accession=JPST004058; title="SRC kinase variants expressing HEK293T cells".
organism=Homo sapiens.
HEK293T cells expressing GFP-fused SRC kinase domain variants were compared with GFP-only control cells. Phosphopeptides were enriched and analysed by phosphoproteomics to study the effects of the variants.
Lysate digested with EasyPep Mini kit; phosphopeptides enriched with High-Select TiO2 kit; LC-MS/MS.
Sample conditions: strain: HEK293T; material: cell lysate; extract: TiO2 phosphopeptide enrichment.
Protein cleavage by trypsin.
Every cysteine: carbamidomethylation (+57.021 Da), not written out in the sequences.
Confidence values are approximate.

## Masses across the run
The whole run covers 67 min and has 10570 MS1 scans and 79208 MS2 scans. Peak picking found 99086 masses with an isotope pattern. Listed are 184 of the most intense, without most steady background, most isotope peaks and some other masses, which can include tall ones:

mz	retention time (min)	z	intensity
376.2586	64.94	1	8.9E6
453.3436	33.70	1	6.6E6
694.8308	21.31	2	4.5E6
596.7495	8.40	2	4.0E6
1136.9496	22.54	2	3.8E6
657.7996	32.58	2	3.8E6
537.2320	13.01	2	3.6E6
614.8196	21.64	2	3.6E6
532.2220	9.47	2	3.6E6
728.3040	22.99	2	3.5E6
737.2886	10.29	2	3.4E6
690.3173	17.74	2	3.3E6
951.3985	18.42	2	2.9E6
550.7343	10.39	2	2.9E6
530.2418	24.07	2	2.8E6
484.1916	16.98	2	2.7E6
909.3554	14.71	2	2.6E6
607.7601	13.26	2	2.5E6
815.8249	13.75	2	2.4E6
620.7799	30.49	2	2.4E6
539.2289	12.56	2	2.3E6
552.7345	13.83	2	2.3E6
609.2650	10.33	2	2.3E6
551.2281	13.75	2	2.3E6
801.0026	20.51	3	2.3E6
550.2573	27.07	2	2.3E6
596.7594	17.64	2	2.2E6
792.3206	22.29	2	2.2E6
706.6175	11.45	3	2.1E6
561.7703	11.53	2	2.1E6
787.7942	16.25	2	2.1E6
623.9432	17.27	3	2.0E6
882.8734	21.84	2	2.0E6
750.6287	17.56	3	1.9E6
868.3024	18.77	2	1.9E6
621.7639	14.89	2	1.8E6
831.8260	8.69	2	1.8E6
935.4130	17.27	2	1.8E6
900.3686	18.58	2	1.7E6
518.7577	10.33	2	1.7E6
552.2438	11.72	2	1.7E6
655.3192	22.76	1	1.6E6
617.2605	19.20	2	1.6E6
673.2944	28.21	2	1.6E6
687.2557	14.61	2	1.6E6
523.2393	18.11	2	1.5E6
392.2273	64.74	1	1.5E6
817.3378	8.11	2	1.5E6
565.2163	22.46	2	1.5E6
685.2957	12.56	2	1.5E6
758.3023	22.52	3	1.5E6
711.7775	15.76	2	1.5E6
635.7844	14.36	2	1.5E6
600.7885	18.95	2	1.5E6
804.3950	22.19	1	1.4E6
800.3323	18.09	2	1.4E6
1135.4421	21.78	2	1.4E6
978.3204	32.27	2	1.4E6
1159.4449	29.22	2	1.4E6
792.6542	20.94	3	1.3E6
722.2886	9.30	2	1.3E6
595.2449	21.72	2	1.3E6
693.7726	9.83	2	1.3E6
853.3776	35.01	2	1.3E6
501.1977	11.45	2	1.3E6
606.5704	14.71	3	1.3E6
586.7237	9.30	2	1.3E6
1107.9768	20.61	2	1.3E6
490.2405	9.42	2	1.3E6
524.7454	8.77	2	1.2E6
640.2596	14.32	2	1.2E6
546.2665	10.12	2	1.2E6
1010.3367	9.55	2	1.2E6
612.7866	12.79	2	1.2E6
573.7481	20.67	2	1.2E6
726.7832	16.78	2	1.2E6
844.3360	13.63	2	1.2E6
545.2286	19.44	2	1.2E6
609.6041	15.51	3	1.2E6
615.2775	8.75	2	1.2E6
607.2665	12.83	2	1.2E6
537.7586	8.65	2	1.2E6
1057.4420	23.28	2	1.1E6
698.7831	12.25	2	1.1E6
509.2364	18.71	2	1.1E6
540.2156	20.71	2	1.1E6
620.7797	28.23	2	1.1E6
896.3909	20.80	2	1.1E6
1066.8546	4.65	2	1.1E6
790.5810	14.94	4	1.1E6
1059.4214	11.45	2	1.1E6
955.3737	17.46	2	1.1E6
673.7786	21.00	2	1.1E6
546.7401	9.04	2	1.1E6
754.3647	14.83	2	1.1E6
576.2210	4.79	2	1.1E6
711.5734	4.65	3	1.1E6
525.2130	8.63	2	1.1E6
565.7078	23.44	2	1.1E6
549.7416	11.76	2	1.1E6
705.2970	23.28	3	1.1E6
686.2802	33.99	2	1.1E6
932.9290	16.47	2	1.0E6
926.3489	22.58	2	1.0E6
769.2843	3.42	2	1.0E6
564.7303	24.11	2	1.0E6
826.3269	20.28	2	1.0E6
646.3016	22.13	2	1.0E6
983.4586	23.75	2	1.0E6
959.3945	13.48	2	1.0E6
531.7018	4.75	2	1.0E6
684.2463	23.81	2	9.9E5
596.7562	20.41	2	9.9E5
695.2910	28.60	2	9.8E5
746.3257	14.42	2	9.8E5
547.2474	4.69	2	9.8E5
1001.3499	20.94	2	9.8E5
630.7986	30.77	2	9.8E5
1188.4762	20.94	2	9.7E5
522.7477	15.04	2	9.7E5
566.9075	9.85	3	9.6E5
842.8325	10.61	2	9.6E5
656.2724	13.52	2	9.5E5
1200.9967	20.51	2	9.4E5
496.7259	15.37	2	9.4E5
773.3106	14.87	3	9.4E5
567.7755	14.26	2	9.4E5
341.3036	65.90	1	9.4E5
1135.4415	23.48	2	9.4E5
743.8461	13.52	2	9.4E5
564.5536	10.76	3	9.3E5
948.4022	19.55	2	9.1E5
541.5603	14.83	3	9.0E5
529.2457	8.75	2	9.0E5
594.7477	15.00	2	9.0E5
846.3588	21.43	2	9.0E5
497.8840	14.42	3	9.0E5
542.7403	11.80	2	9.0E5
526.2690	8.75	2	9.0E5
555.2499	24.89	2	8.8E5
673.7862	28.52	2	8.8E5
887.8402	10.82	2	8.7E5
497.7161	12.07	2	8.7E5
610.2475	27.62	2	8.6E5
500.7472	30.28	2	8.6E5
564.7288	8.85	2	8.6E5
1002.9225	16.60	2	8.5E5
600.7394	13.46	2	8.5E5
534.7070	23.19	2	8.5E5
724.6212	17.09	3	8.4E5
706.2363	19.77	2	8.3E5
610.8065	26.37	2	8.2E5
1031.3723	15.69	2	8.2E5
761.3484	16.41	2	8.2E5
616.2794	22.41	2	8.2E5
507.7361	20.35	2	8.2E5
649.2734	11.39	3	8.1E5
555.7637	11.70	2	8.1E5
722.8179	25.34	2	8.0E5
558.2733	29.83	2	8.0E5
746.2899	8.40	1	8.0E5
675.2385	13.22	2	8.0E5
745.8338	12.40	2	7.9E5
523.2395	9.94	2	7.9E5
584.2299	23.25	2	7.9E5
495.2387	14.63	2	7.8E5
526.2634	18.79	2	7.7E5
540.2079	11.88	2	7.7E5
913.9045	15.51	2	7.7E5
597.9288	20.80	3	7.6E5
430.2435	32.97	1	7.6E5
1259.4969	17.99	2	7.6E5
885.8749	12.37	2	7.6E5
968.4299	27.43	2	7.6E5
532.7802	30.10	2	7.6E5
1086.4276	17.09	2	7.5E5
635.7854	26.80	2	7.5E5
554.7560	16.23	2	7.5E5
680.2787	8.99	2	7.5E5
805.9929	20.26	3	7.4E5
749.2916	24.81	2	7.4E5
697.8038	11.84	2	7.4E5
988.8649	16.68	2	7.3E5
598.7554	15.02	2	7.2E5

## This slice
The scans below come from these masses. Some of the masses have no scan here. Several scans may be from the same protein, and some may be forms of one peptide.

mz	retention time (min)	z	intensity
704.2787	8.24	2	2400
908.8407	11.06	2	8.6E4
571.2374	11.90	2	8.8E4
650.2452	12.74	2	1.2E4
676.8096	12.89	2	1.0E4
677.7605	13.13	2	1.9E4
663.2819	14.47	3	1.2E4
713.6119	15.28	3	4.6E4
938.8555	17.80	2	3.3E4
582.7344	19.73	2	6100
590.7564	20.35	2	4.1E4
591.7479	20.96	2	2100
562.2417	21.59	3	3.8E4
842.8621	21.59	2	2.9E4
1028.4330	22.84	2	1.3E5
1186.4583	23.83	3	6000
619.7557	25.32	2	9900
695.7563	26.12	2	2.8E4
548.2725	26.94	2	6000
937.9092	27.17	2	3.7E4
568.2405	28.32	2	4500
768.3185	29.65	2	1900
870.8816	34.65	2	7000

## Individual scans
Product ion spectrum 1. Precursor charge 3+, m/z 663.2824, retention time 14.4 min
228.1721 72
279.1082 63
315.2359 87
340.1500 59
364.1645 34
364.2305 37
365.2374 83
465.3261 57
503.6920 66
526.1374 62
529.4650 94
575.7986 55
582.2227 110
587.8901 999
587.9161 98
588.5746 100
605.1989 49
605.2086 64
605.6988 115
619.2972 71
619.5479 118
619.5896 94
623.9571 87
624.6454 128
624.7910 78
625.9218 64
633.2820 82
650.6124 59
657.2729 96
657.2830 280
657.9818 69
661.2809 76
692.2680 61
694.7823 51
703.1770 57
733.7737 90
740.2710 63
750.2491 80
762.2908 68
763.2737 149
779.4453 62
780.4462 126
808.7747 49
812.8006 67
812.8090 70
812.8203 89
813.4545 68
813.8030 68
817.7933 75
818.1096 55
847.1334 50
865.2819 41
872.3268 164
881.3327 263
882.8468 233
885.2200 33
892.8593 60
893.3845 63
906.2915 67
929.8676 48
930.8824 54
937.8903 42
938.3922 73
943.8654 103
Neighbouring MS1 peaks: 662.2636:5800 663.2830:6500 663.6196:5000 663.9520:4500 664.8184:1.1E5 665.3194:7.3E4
Plausible peptides:
  IIHTGEKPY(ph)ECSECGK, probability 99%
Source protein: Zinc finger protein with KRAB and SCAN domains 1 (ZKSCAN1, P17029) (or a close relative)
Fragment assignments:
  364.1645 y3
  740.2710 y6
  605.1989 y9^2+
  733.7737 y11^2+
  762.2908 y12^2+
  812.8006 y13^2+
  881.3327 y14^2+
  587.8901 y14^3+
  937.8903 y15^2+
  364.2305 b3
  779.4453 b7
  624.7910 b10^2+
  892.8593 b14^2+
  872.3268 y14-H2O^2+
  657.2729 prec-H2O^3+
  938.3922 y15^2+ M+1

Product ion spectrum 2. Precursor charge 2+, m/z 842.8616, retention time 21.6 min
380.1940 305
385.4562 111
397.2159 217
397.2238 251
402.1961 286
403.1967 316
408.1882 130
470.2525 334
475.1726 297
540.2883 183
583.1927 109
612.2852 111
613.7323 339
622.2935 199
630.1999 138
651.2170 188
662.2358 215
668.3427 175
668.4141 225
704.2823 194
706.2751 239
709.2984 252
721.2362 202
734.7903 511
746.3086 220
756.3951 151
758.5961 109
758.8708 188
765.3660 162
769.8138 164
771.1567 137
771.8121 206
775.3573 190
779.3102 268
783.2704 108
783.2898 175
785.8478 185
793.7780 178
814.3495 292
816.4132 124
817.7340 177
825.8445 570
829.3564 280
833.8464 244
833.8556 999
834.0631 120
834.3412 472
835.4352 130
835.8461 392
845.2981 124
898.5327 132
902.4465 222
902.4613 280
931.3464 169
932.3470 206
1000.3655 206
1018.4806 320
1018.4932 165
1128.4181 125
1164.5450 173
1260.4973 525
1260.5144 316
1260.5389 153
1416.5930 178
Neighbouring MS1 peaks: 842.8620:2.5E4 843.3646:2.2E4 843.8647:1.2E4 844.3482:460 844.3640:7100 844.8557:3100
Plausible peptides:
  GPNGVY(ph)DFSQAHNAK, probability 99%
Source protein: Melanoma-associated antigen D1 (MAGED1, Q9Y5V3)
Fragment assignments:
  540.2883 y5
  668.3427 y6
  902.4465 y8
  1260.4973 y10
  1416.5930 y12
  814.3495 y14^2+
  783.2704 b7
  408.1882 b5-NH3
  651.2170 b6-NH3
  833.8556 prec-H2O^2+
  834.3412 prec-NH3^2+

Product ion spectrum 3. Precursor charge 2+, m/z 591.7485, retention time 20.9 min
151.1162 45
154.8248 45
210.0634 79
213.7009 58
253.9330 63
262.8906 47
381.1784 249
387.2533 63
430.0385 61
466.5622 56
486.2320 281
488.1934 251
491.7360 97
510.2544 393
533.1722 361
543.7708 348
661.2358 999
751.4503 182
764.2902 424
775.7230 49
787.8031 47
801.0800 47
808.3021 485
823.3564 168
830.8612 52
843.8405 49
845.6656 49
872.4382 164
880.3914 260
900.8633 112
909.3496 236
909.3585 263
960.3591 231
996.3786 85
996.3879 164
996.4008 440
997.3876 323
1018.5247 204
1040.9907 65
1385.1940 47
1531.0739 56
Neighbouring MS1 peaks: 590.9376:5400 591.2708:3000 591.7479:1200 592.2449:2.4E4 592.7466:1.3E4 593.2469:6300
Plausible peptides:
  SVSTFQY(ph)DR, probability 99%
Source protein: 5-aminolevulinate synthase, non-specific, mitochondrial (ALAS1, P13196)
Fragment assignments:
  533.1722 y3
  661.2358 y4
  808.3021 y5
  909.3496 y6
  996.3786 y7

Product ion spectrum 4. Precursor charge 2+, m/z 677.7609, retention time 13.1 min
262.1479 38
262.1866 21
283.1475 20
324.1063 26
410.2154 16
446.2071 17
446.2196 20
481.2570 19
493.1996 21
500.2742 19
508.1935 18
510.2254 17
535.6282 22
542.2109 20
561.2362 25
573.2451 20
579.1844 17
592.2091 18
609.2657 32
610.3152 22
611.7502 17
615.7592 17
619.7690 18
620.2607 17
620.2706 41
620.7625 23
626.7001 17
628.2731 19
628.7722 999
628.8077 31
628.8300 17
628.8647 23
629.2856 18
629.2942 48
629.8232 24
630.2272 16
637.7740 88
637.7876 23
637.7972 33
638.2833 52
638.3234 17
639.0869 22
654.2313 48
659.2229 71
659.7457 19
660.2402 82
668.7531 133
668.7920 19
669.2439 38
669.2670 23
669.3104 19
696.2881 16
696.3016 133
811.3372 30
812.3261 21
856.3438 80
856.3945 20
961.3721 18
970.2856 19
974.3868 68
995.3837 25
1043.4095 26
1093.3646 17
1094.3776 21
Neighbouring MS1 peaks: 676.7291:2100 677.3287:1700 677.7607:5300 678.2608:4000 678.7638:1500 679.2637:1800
Plausible peptides:
  GRS(ph)YDSSMESR, probability 99%
Source protein: Pre-mRNA-splicing factor CWC22 homolog (CWC22, Q9HCG8)
Fragment assignments:
  262.1479 y2
  609.2657 y5
  696.3016 y6
  811.3372 y7
  974.3868 y8
  659.2229 b5
  1093.3646 b9
  1043.4095 y9-H3PO4
  283.1475 b3-H3PO4
  446.2196 b4-H3PO4
  561.2362 b5-H3PO4
  995.3837 b9-H3PO4
  628.7722 prec-H3PO4^2+
  668.7531 prec-H2O^2+
  669.2439 prec-NH3^2+
  324.1063 int(RS(ph))
  1094.3776 b9 M+1

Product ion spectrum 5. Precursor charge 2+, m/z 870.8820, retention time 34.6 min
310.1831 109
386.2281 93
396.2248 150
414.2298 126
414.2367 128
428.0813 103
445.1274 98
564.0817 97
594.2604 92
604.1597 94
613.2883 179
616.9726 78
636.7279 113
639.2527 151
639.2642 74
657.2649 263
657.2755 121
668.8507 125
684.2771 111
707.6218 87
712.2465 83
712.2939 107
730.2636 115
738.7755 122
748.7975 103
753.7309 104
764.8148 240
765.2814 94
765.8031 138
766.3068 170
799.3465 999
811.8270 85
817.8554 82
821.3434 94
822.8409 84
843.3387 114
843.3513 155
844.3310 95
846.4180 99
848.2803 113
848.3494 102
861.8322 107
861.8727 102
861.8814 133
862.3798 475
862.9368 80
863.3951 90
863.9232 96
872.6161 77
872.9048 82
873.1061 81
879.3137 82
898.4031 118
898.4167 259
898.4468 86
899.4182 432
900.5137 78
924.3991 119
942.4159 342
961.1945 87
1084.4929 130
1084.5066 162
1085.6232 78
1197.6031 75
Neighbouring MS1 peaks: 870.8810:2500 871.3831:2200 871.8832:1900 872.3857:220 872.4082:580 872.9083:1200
Plausible peptides:
  VLNSY(ph)WVGEDSTYK, probability 99%
Source protein: Large ribosomal subunit protein eL15 (RPL15, P61313)
Fragment assignments:
  613.2883 y5
  799.3465 y7
  898.4167 y8
  1084.4929 y9
  764.8148 y12^2+
  821.3434 y13^2+
  414.2367 b4
  657.2649 b5
  843.3387 b6
  942.4159 b7
  396.2248 b4-H2O
  639.2527 b5-H2O
  924.3991 b7-H2O
  861.8727 prec-H2O^2+
  862.3798 prec-NH3^2+

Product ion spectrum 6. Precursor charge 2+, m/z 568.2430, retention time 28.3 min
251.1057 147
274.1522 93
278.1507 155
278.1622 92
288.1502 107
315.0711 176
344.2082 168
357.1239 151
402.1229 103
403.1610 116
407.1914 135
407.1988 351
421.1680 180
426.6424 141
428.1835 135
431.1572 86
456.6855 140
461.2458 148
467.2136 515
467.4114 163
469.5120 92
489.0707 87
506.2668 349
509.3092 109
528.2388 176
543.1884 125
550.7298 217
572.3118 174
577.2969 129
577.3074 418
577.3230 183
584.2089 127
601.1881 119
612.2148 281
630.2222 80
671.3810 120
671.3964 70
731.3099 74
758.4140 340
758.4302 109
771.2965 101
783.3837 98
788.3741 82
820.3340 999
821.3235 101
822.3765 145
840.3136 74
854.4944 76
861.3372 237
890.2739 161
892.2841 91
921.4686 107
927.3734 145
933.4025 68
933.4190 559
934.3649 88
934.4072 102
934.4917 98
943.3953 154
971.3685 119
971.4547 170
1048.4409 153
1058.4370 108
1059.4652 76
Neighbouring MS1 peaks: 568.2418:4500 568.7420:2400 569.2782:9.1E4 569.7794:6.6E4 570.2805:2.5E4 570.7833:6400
Plausible peptides:
  SDLY(ph)AVEMK, probability 99%
Source protein: Omega-amidase NIT2 (NIT2, Q9NQR4)
Fragment assignments:
  278.1507 y2
  407.1988 y3
  506.2668 y4
  577.2969 y5
  820.3340 y6
  933.4190 y7
  467.2136 y7^2+
  1048.4409 y8
  630.2222 b5
  612.2148 b5-H2O
  840.3136 b7-H2O
  971.3685 b8-H2O
  288.1502 a3
  543.1884 int(DLY(ph)A)

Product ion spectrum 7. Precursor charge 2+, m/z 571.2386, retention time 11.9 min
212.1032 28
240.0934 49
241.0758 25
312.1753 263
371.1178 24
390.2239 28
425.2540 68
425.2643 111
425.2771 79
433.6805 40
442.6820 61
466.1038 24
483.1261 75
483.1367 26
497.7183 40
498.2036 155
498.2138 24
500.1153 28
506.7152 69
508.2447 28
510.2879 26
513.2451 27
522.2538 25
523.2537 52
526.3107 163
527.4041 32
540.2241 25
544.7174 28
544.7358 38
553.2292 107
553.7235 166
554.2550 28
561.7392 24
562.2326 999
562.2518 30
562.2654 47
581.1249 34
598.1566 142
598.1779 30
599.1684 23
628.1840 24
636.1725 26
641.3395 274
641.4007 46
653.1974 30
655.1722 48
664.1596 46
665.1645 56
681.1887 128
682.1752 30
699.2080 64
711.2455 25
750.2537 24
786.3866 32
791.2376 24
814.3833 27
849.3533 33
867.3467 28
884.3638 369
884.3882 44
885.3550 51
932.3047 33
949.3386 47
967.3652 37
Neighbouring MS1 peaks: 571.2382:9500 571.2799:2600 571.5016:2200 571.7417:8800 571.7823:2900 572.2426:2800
Plausible peptides:
  EQY(ph)DTIHR, probability 99%
Source protein: Pre-mRNA-splicing factor CWC22 homolog (CWC22, Q9HCG8)
Fragment assignments:
  312.1753 y2
  425.2643 y3
  526.3107 y4
  641.3395 y5
  884.3638 y6
  442.6820 y6^2+
  506.7152 y7^2+
  967.3652 b7
  867.3467 y6-NH3
  433.6805 y6-H2O^2+
  497.7183 y7-H2O^2+
  498.2036 y7-NH3^2+
  240.0934 b2-H2O
  483.1261 b3-H2O
  598.1566 b4-H2O
  699.2080 b5-H2O
  949.3386 b7-H2O
  522.2538 prec-H3PO4^2+
  562.2326 prec-H2O^2+

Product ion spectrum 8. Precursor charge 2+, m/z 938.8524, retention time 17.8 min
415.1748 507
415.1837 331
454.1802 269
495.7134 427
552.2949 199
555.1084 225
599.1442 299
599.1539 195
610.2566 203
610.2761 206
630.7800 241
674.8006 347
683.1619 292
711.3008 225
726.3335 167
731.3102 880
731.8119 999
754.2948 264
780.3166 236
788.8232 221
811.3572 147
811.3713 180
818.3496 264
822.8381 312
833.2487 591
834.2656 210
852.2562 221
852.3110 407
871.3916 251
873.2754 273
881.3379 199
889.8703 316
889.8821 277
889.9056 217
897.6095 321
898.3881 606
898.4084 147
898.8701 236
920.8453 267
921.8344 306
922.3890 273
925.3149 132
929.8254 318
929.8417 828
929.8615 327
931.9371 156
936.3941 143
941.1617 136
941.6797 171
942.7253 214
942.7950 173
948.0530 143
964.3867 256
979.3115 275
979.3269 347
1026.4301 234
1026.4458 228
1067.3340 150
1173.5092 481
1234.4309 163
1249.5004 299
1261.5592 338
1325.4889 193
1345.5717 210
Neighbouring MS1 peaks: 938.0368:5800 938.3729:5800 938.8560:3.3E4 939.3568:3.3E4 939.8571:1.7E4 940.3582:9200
Plausible peptides:
  Y(ph)GDGGSSFQSTTGHCVH, probability 65%
  YGDGGS(ph)SFQSTTGHCVH, probability 25%
Same sequence; the site is what is uncertain.
Source protein: Heterogeneous nuclear ribonucleoprotein H2 (HNRNPH2, P55795)
Fragment assignments for the first candidate:
  415.1748 y3
  811.3572 y7
  898.3881 y8
  1026.4458 y9
  1173.5092 y10
  630.7800 y11^2+
  731.3102 y14^2+
  788.8232 y15^2+
  979.3269 b9
  1325.4889 b13
  780.3166 y15-NH3^2+
  599.1539 b6-H2O
  833.2487 b8-H2O
  852.3110 b16-H2O^2+
  889.8703 prec-H3PO4^2+
  929.8417 prec-H2O^2+
  731.8119 y14^2+ M+1

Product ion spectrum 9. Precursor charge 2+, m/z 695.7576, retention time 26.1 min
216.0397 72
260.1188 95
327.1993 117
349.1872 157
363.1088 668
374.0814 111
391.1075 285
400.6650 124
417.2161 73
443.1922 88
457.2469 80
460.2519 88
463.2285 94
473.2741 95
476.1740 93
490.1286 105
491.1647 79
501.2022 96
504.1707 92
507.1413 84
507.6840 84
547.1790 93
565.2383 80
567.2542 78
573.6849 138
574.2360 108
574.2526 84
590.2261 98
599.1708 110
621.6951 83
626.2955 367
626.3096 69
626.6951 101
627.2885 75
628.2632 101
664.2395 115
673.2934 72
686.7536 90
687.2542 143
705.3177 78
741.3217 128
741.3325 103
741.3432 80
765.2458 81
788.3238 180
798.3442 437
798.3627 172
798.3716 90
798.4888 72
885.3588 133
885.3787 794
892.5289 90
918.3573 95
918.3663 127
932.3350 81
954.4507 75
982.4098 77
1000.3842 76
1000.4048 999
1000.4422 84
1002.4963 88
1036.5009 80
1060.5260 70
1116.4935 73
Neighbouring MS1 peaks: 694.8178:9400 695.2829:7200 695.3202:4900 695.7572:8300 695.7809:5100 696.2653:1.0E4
Plausible peptides:
  Y(ph)FDSGDYNMAK, probability 99%
Source protein: Alpha-endosulfine (ENSA, O43768) (or a close relative)
Fragment assignments:
  349.1872 y3
  463.2285 y4
  626.2955 y5
  741.3217 y6
  798.3442 y7
  885.3787 y8
  443.1922 y8^2+
  1000.4048 y9
  574.2360 y10^2+
  391.1075 b2
  565.2383 y10-H2O^2+
  216.0397 a1
  363.1088 a2
  686.7536 prec-H2O^2+
  687.2542 prec-H2O^2+ M+1

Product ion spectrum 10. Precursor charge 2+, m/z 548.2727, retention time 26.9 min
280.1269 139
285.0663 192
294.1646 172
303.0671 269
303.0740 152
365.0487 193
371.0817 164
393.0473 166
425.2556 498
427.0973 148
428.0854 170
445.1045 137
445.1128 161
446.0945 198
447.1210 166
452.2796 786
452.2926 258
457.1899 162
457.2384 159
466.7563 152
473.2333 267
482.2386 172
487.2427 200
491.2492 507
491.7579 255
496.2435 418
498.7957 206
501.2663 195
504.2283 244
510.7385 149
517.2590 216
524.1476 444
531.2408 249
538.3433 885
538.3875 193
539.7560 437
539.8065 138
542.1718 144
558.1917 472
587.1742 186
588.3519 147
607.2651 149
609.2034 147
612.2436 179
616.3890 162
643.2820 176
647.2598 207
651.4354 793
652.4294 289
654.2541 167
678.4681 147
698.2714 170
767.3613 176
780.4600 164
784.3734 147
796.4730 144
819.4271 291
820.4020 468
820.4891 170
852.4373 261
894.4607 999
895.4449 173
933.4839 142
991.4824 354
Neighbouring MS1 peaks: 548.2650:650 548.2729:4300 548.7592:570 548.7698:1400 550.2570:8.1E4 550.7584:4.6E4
Plausible peptides:
  NSY(ph)LILHR, probability 99%
Source protein: Zinc finger protein with KRAB and SCAN domains 1 (ZKSCAN1, P17029)
Fragment assignments:
  425.2556 y3
  538.3433 y4
  651.4354 y5
  894.4607 y6
  491.2492 y7^2+
  445.1128 b3
  558.1917 b4
  784.3734 b6
  482.2386 y7-H2O^2+
  427.0973 b3-H2O
  428.0854 b3-NH3
  654.2541 b5-NH3
  539.7560 prec-NH3^2+

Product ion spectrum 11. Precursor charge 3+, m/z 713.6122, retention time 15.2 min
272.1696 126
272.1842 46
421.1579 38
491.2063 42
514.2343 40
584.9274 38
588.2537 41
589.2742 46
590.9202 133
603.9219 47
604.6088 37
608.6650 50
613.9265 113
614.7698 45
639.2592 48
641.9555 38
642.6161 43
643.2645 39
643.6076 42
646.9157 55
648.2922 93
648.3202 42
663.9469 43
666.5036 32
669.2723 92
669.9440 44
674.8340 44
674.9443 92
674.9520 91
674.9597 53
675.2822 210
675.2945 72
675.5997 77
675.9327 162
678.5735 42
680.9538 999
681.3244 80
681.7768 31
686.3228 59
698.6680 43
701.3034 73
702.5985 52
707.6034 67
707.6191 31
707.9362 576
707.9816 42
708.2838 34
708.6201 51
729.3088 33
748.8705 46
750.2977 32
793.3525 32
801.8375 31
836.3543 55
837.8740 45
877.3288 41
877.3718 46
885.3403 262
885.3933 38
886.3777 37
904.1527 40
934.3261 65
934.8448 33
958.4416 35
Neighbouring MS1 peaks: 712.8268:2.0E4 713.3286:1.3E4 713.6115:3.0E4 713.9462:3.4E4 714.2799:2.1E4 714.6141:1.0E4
Plausible peptides:
  NSSPEDRY(ph)EEQERS(ph)PR, probability 30%
  NSS(ph)PEDRYEEQERS(ph)PR, probability 20%
  NS(ph)SPEDRYEEQERS(ph)PR, probability 10%
Same sequence; the site is what is uncertain.
Source protein: Pre-mRNA-splicing factor CWC22 homolog (CWC22, Q9HCG8), if the peptide is right
Fragment assignments for the first candidate:
  272.1696 y2
  491.2063 y7^2+
  877.3288 y12^2+
  675.5997 y15^3+
  934.3261 b14^2+
  421.1579 y3-H2O
  885.3403 b14-H3PO4^2+
  680.9538 prec-H3PO4^3+
  707.6034 prec-H2O^3+
  707.9362 prec-NH3^3+
  675.9327 y15^3+ M+1

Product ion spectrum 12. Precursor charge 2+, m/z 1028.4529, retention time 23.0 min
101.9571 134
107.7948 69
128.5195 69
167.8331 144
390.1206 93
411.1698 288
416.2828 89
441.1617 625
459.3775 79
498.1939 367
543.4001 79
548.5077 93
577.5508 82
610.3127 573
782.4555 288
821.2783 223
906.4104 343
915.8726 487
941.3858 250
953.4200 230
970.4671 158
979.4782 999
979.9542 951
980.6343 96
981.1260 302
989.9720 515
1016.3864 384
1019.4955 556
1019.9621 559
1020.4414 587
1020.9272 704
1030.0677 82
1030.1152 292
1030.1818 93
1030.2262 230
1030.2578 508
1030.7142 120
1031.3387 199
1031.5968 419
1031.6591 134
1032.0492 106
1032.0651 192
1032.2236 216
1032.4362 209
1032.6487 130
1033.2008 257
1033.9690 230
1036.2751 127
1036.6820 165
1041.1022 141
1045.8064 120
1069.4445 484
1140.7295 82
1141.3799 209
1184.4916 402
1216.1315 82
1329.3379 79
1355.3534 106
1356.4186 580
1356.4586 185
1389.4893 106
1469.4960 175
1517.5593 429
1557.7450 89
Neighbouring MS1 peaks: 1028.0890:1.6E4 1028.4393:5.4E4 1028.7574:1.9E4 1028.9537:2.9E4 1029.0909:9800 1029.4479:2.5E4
Plausible peptides:
  KPLSLAGDEETECQSS(ph)PK, probability 85%
Source protein: tRNA 2'-phosphotransferase 1 (TRPT1, Q86TN4)
Fragment assignments:
  411.1698 y3
  498.1939 y4
  1016.3864 y8
  1389.4893 y11
  1517.5593 y13
  915.8726 y16^2+
  782.4555 b8
  906.4104 b17-H3PO4^2+
  979.4782 prec-H3PO4^2+
  1019.9621 prec-NH3^2+

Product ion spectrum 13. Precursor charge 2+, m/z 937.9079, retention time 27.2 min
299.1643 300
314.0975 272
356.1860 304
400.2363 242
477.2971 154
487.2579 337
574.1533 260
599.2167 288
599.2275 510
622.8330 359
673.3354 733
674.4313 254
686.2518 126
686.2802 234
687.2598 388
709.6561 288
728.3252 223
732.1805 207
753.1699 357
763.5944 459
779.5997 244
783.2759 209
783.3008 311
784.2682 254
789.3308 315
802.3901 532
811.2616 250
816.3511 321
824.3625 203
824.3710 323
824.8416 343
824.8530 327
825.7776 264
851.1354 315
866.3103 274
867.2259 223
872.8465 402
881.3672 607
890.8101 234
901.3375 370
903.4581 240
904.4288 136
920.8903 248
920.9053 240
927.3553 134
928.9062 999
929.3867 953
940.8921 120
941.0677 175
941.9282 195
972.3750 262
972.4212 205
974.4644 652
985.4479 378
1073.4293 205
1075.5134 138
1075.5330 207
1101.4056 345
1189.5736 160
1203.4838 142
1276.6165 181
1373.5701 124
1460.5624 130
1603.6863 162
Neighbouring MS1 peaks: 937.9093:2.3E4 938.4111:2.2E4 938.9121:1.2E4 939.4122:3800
Plausible peptides:
  LNAGY(ph)SNTATEWSQPR, probability 99%
Source protein: WD repeat and HMG-box DNA-binding protein 1 (WDHD1, O75717)
Fragment assignments:
  400.2363 y3
  487.2579 y4
  673.3354 y5
  802.3901 y6
  974.4644 y8
  1075.5134 y9
  1189.5736 y10
  1276.6165 y11
  881.3672 y15^2+
  356.1860 b4
  599.2275 b5
  686.2518 b6
  901.3375 b8
  972.3750 b9
  1073.4293 b10
  872.8465 y15-NH3^2+
  783.2759 b7-NH3
  928.9062 prec-H2O^2+
  929.3867 prec-NH3^2+

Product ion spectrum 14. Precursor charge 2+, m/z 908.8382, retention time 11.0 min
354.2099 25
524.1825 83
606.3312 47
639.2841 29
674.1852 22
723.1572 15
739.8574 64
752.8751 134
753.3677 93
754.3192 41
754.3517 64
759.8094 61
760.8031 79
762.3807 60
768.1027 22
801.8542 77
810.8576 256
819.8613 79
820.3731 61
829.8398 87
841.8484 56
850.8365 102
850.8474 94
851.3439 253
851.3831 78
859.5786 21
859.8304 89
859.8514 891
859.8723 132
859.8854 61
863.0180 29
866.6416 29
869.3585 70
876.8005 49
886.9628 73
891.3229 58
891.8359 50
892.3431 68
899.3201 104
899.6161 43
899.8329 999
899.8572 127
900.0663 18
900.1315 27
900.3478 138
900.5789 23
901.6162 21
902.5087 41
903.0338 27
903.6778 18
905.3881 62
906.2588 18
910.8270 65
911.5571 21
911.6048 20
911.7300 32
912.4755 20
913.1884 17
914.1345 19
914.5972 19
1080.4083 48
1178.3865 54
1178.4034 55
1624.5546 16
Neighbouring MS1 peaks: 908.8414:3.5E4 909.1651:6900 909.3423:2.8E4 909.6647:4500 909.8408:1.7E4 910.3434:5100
Plausible peptides:
  EAS(ph)RES(ph)SRDTS(ph)PVR, probability 30%
  EAS(ph)RESS(ph)RDTS(ph)PVR, probability 25%
  EASRES(ph)S(ph)RDTS(ph)PVR, probability 10%
Same sequence; the site is what is uncertain.
Source protein: CLIP-associating protein 2 (CLASP2, O75122), if the peptide is right
Fragment assignments for the first candidate:
  639.2841 y5
  754.3192 y6
  524.1825 b4
  1178.3865 b9
  354.2099 y3-NH3
  759.8094 y12-H3PO4^2+
  1080.4083 b9-H3PO4
  1624.5546 b13-H2O
  859.8514 prec-H3PO4^2+
  899.8329 prec-H2O^2+

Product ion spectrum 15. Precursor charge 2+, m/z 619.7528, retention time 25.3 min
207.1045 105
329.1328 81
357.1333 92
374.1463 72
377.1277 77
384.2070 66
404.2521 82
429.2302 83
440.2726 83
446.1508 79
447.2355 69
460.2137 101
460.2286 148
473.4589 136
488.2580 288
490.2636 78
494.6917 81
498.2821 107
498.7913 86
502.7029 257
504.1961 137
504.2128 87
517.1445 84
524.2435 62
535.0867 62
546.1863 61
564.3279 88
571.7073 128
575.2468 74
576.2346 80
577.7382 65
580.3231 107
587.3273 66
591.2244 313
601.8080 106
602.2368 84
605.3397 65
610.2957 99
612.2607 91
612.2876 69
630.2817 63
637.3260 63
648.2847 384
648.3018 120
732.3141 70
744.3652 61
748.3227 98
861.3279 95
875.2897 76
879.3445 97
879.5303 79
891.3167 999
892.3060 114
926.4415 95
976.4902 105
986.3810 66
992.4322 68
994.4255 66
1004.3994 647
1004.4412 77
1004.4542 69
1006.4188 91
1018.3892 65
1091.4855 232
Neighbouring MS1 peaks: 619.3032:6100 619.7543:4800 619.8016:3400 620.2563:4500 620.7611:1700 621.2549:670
Plausible peptides:
  SFLY(ph)CNQAR, probability 99%
Source protein: Retinoic acid-induced protein 1 (RAI1, Q7Z5J4)
Fragment assignments:
  488.2580 y4
  648.2847 y5
  891.3167 y6
  1004.3994 y7
  502.7029 y7^2+
  576.2346 y8^2+
  591.2244 b4

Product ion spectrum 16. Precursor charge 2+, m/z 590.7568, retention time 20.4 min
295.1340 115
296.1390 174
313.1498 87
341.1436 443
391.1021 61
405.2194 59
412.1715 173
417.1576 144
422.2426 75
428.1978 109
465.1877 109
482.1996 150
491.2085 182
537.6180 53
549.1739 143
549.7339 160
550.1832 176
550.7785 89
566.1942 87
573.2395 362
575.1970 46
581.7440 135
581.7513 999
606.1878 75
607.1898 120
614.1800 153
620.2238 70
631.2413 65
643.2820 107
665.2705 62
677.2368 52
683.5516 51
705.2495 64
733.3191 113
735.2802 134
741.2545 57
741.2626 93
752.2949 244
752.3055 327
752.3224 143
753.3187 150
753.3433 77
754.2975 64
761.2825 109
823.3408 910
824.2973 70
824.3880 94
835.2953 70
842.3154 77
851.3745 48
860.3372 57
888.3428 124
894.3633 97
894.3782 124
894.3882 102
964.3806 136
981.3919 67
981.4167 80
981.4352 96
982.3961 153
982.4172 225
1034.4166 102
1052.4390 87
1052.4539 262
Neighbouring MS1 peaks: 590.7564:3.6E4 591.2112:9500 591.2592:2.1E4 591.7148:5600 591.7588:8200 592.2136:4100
Plausible peptides:
  QASAASY(ph)FQK, probability 99%
Source protein: WD repeat and HMG-box DNA-binding protein 1 (WDHD1, O75717)
Fragment assignments:
  422.2426 y3
  665.2705 y4
  752.3055 y5
  823.3408 y6
  412.1715 y6^2+
  894.3782 y7
  981.4167 y8
  491.2085 y8^2+
  1052.4390 y9
  1034.4166 b9
  405.2194 y3-NH3
  735.2802 y5-NH3
  964.3806 y8-NH3
  482.1996 y8-H2O^2+
  341.1436 b4-NH3
  741.2626 b7-H2O
  888.3428 b8-H2O
  581.7513 prec-H2O^2+
  549.1739 int(ASY(ph)F)

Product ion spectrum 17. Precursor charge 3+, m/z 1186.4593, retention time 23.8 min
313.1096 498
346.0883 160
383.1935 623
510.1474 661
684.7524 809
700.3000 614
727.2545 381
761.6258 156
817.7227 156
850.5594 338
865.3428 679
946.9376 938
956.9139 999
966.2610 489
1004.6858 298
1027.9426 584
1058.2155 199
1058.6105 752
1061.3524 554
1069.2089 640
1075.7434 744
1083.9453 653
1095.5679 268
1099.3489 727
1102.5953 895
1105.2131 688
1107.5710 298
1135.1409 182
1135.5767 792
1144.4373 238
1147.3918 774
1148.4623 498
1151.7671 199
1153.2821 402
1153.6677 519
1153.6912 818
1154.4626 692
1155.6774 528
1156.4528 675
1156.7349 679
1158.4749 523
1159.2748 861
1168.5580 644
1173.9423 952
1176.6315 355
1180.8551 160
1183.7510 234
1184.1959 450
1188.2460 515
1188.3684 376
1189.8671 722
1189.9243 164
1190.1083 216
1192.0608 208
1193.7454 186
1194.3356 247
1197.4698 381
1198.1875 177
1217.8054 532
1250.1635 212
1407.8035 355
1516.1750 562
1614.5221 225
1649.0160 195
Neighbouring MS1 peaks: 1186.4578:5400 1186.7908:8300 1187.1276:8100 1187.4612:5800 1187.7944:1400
Plausible peptides: not identified

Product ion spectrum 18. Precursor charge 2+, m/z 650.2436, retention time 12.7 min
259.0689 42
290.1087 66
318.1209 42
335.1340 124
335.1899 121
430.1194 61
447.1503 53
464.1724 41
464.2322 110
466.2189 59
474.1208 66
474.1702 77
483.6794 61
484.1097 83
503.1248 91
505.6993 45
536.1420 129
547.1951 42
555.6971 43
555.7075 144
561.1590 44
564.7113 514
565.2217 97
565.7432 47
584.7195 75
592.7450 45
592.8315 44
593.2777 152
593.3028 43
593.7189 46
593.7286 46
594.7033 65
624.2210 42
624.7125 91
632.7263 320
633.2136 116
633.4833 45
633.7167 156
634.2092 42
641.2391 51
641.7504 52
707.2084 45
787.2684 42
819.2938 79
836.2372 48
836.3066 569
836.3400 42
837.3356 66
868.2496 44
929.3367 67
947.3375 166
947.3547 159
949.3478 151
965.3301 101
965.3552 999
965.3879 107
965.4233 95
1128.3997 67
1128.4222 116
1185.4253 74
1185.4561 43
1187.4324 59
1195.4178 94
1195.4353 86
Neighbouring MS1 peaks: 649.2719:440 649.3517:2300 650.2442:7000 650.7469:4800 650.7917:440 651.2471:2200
Plausible peptides:
  NGYEY(ph)EESTK, probability 99%
Source protein: WD repeat and HMG-box DNA-binding protein 1 (WDHD1, O75717)
Fragment assignments:
  335.1899 y3
  464.2322 y4
  593.2777 y5
  836.3066 y6
  965.3552 y7
  1128.4222 y8
  564.7113 y8^2+
  1185.4253 y9
  335.1340 b3
  464.1724 b4
  707.2084 b5
  836.2372 b6
  819.2938 y6-NH3
  947.3375 y7-H2O
  474.1702 y7-H2O^2+
  555.7075 y8-H2O^2+
  447.1503 b4-NH3
  641.2391 prec-H2O^2+
  536.1420 int(YEY(ph))

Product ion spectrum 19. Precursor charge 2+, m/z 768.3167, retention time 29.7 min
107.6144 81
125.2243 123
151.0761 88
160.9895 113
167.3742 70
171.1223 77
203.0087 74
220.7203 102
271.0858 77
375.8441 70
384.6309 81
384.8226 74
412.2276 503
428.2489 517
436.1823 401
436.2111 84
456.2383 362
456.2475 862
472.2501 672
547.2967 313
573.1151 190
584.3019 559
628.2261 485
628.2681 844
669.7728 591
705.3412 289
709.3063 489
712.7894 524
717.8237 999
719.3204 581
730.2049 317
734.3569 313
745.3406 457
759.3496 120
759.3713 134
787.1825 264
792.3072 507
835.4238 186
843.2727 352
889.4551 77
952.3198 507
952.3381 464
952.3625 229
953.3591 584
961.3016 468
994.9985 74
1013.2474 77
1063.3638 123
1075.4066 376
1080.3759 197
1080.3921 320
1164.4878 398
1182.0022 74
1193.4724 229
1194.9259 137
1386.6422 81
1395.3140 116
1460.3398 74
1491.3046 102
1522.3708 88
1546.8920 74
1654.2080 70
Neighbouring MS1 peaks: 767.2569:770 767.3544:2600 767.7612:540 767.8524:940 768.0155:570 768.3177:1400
Plausible peptides:
  LDNLQCLY(ph)CEK, probability 99%
Source protein: Zinc finger protein 277 (ZNF277, Q9NRM2)
Fragment assignments:
  436.1823 y3
  792.3072 y5
  952.3381 y6
  1080.3921 y7
  1193.4724 y8
  456.2475 b4
  584.3019 b5
  1063.3638 y7-NH3
  428.2489 a4
  719.3204 prec-H3PO4^2+

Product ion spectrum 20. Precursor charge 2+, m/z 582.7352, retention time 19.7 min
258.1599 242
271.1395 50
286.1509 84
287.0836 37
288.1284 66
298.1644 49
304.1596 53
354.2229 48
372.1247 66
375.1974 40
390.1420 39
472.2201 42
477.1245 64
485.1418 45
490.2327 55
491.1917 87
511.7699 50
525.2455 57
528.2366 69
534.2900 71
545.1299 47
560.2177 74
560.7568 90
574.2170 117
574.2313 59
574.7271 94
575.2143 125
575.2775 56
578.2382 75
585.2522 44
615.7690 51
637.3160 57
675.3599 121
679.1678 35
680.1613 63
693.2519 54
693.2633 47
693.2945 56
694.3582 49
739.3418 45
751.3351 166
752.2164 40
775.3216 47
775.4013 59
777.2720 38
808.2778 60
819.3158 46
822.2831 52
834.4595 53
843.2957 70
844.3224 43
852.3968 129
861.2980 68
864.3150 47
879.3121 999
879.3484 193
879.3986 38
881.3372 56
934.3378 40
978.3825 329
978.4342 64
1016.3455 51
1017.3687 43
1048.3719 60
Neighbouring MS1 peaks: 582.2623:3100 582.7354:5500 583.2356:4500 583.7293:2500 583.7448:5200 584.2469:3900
Plausible peptides:
  WVGEDSTY(ph)K, probability 99%
Source protein: Large ribosomal subunit protein eL15 (RPL15, P61313)
Fragment assignments:
  390.1420 y2
  491.1917 y3
  693.2519 y5
  822.2831 y6
  879.3121 y7
  978.3825 y8
  286.1509 b2
  472.2201 b4
  775.3216 b7
  560.2177 y4-H2O
  861.2980 y7-H2O
  258.1599 a2
  574.2170 prec-NH3^2+

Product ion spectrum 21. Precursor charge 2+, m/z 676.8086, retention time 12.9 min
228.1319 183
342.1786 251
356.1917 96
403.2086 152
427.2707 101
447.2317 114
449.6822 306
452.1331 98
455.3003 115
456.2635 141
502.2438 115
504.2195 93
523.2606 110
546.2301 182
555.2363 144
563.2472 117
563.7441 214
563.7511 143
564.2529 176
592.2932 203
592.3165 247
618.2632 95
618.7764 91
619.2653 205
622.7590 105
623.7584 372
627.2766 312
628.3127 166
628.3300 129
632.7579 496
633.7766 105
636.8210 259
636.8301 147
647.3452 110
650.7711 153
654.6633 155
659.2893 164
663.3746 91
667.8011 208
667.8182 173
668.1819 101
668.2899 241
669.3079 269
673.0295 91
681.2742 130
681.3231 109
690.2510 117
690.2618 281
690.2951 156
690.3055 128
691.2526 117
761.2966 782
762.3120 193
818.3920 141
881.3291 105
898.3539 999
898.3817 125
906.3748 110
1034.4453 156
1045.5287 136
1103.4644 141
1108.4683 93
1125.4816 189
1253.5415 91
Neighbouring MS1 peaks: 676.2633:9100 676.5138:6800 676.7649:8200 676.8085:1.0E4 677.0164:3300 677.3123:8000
Plausible peptides:
  VQNLHAY(ph)QSGR, probability 99%
Source protein: Retinoic acid-induced protein 1 (RAI1, Q7Z5J4)
Fragment assignments:
  447.2317 y4
  690.2618 y5
  761.2966 y6
  898.3539 y7
  449.6822 y7^2+
  1125.4816 y9
  563.2472 y9^2+
  1253.5415 y10
  627.2766 y10^2+
  228.1319 b2
  342.1786 b3
  592.3165 b5
  906.3748 b7
  1034.4453 b8
  881.3291 y7-NH3
  1108.4683 y9-NH3
  618.2632 y10-H2O^2+
  1103.4644 b9-H2O
  667.8011 prec-H2O^2+
  668.2899 prec-NH3^2+
  356.1917 int(QNL)
  452.1331 int(HAY(ph))
  563.7511 y9^2+ M+1
  564.2529 y9^2+ M+2

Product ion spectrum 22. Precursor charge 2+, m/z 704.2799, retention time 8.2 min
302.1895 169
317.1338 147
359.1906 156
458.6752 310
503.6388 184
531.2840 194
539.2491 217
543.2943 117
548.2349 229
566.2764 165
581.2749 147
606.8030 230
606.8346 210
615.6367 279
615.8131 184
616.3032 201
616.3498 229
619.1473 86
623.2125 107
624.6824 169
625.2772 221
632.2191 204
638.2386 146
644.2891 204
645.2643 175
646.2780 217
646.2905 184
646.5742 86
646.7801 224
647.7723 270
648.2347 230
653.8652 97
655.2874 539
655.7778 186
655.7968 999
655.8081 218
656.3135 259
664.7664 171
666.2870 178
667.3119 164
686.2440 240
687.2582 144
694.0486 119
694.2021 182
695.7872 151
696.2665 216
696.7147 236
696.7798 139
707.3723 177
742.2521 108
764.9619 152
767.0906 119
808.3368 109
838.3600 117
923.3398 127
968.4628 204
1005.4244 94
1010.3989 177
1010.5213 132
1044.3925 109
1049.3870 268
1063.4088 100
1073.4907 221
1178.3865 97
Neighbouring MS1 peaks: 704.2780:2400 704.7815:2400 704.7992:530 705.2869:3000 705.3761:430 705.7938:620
Plausible peptides:
  TKETDS(ph)PST(ph)PGK, probability 40%
  TKETDS(ph)PS(ph)TPGK, probability 30%
  TKET(ph)DSPST(ph)PGK, probability 10%
  TKET(ph)DSPS(ph)TPGK, probability 5%
Same sequence; the site is what is uncertain.
Source protein: Retinoic acid-induced protein 1 (RAI1, Q7Z5J4)
Fragment assignments for the first candidate:
  666.2870 y6
  1178.3865 y10
  359.1906 b3
  742.2521 b6
  644.2891 b6-H3PO4
  655.2874 prec-H3PO4^2+

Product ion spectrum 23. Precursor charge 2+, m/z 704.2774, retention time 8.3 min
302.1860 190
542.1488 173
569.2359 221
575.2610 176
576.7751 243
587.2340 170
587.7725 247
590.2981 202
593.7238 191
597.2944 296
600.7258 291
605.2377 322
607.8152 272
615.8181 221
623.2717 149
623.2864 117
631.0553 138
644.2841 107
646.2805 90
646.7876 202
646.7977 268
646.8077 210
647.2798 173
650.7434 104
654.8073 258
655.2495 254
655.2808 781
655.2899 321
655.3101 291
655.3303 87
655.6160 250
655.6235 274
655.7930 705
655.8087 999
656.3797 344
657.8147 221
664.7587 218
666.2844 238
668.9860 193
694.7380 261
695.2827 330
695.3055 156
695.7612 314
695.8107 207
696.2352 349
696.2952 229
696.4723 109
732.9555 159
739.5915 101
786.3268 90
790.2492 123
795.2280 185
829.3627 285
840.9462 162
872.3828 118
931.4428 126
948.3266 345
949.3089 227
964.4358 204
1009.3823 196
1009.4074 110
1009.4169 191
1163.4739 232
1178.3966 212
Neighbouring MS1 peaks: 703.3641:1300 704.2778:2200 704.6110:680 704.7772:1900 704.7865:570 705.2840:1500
Plausible peptides:
  TKETDS(ph)PST(ph)PGK, probability 45%
  TKETDS(ph)PS(ph)TPGK, probability 25%
  TKET(ph)DSPST(ph)PGK, probability 10%
  T(ph)KETDSPST(ph)PGK, probability 10%
Same sequence; the site is what is uncertain.
Source protein: Retinoic acid-induced protein 1 (RAI1, Q7Z5J4)
Fragment assignments for the first candidate:
  569.2359 y5
  666.2844 y6
  948.3266 y8
  1178.3966 y10
  575.2610 b5
  644.2841 b6-H3PO4
  1009.3823 b9-H3PO4
  1163.4739 b11-H3PO4
  655.2899 prec-H3PO4^2+
  695.2827 prec-H2O^2+
  695.7612 prec-NH3^2+

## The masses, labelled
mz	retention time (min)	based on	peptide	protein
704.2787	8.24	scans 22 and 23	TKETDS(ph)PST(ph)PGK (site uncertain)	RAI1
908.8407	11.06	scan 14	EAS(ph)RES(ph)SRDTS(ph)PVR (only a guess)	CLASP2, if the peptide is right
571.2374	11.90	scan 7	EQY(ph)DTIHR	CWC22
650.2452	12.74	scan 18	NGYEY(ph)EESTK	WDHD1
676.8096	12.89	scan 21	VQNLHAY(ph)QSGR	RAI1
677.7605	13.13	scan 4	GRS(ph)YDSSMESR	CWC22
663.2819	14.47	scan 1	IIHTGEKPY(ph)ECSECGK	ZKSCAN1 (or a close relative)
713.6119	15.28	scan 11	NSSPEDRY(ph)EEQERS(ph)PR (only a guess)	CWC22, if the peptide is right
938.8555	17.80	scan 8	Y(ph)GDGGSSFQSTTGHCVH (site uncertain)	HNRNPH2
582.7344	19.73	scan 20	WVGEDSTY(ph)K	RPL15
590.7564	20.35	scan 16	QASAASY(ph)FQK	WDHD1
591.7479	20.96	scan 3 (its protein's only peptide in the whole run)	SVSTFQY(ph)DR	ALAS1 (rests on one peptide)
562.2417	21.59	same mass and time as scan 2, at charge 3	GPNGVY(ph)DFSQAHNAK	MAGED1
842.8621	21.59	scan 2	GPNGVY(ph)DFSQAHNAK	MAGED1
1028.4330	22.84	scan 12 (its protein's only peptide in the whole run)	KPLSLAGDEETECQSS(ph)PK	TRPT1 (rests on one peptide)
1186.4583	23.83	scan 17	no label	-
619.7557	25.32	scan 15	SFLY(ph)CNQAR	RAI1
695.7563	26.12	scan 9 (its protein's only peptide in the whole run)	Y(ph)FDSGDYNMAK	ENSA (or a close relative) (rests on one peptide)
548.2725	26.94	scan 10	NSY(ph)LILHR	ZKSCAN1
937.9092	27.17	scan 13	LNAGY(ph)SNTATEWSQPR	WDHD1
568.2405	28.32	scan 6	SDLY(ph)AVEMK	NIT2
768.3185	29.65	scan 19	LDNLQCLY(ph)CEK	ZNF277
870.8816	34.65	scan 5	VLNSY(ph)WVGEDSTYK	RPL15

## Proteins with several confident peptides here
- Scans 1 and 10: 2 peptides of Zinc finger protein with KRAB and SCAN domains 1 (ZKSCAN1, P17029). These scans cover residues 397-412 and 501-508 of its 563 residues. 1 of the peptides could also come from a close relative.
- Scans 4 and 7: 2 peptides of Pre-mRNA-splicing factor CWC22 homolog (CWC22, Q9HCG8). These scans cover residues 59-69 and 531-538 of its 908 residues. Scan 11 may belong here too.
- Scans 5 and 20: 2 peptides of Large ribosomal subunit protein eL15 (RPL15, P61313). These scans cover residues 115-128 of its 204 residues.
- Scans 13, 16 and 18: 3 peptides of WD repeat and HMG-box DNA-binding protein 1 (WDHD1, O75717). These scans cover residues 745-754, 841-856 and 972-981 of its 1129 residues.
- Scans 15, 21, 22 and 23: 3 peptides of Retinoic acid-induced protein 1 (RAI1, Q7Z5J4). These scans cover residues 263-273, 528-536 and 1128-1139 of its 1906 residues.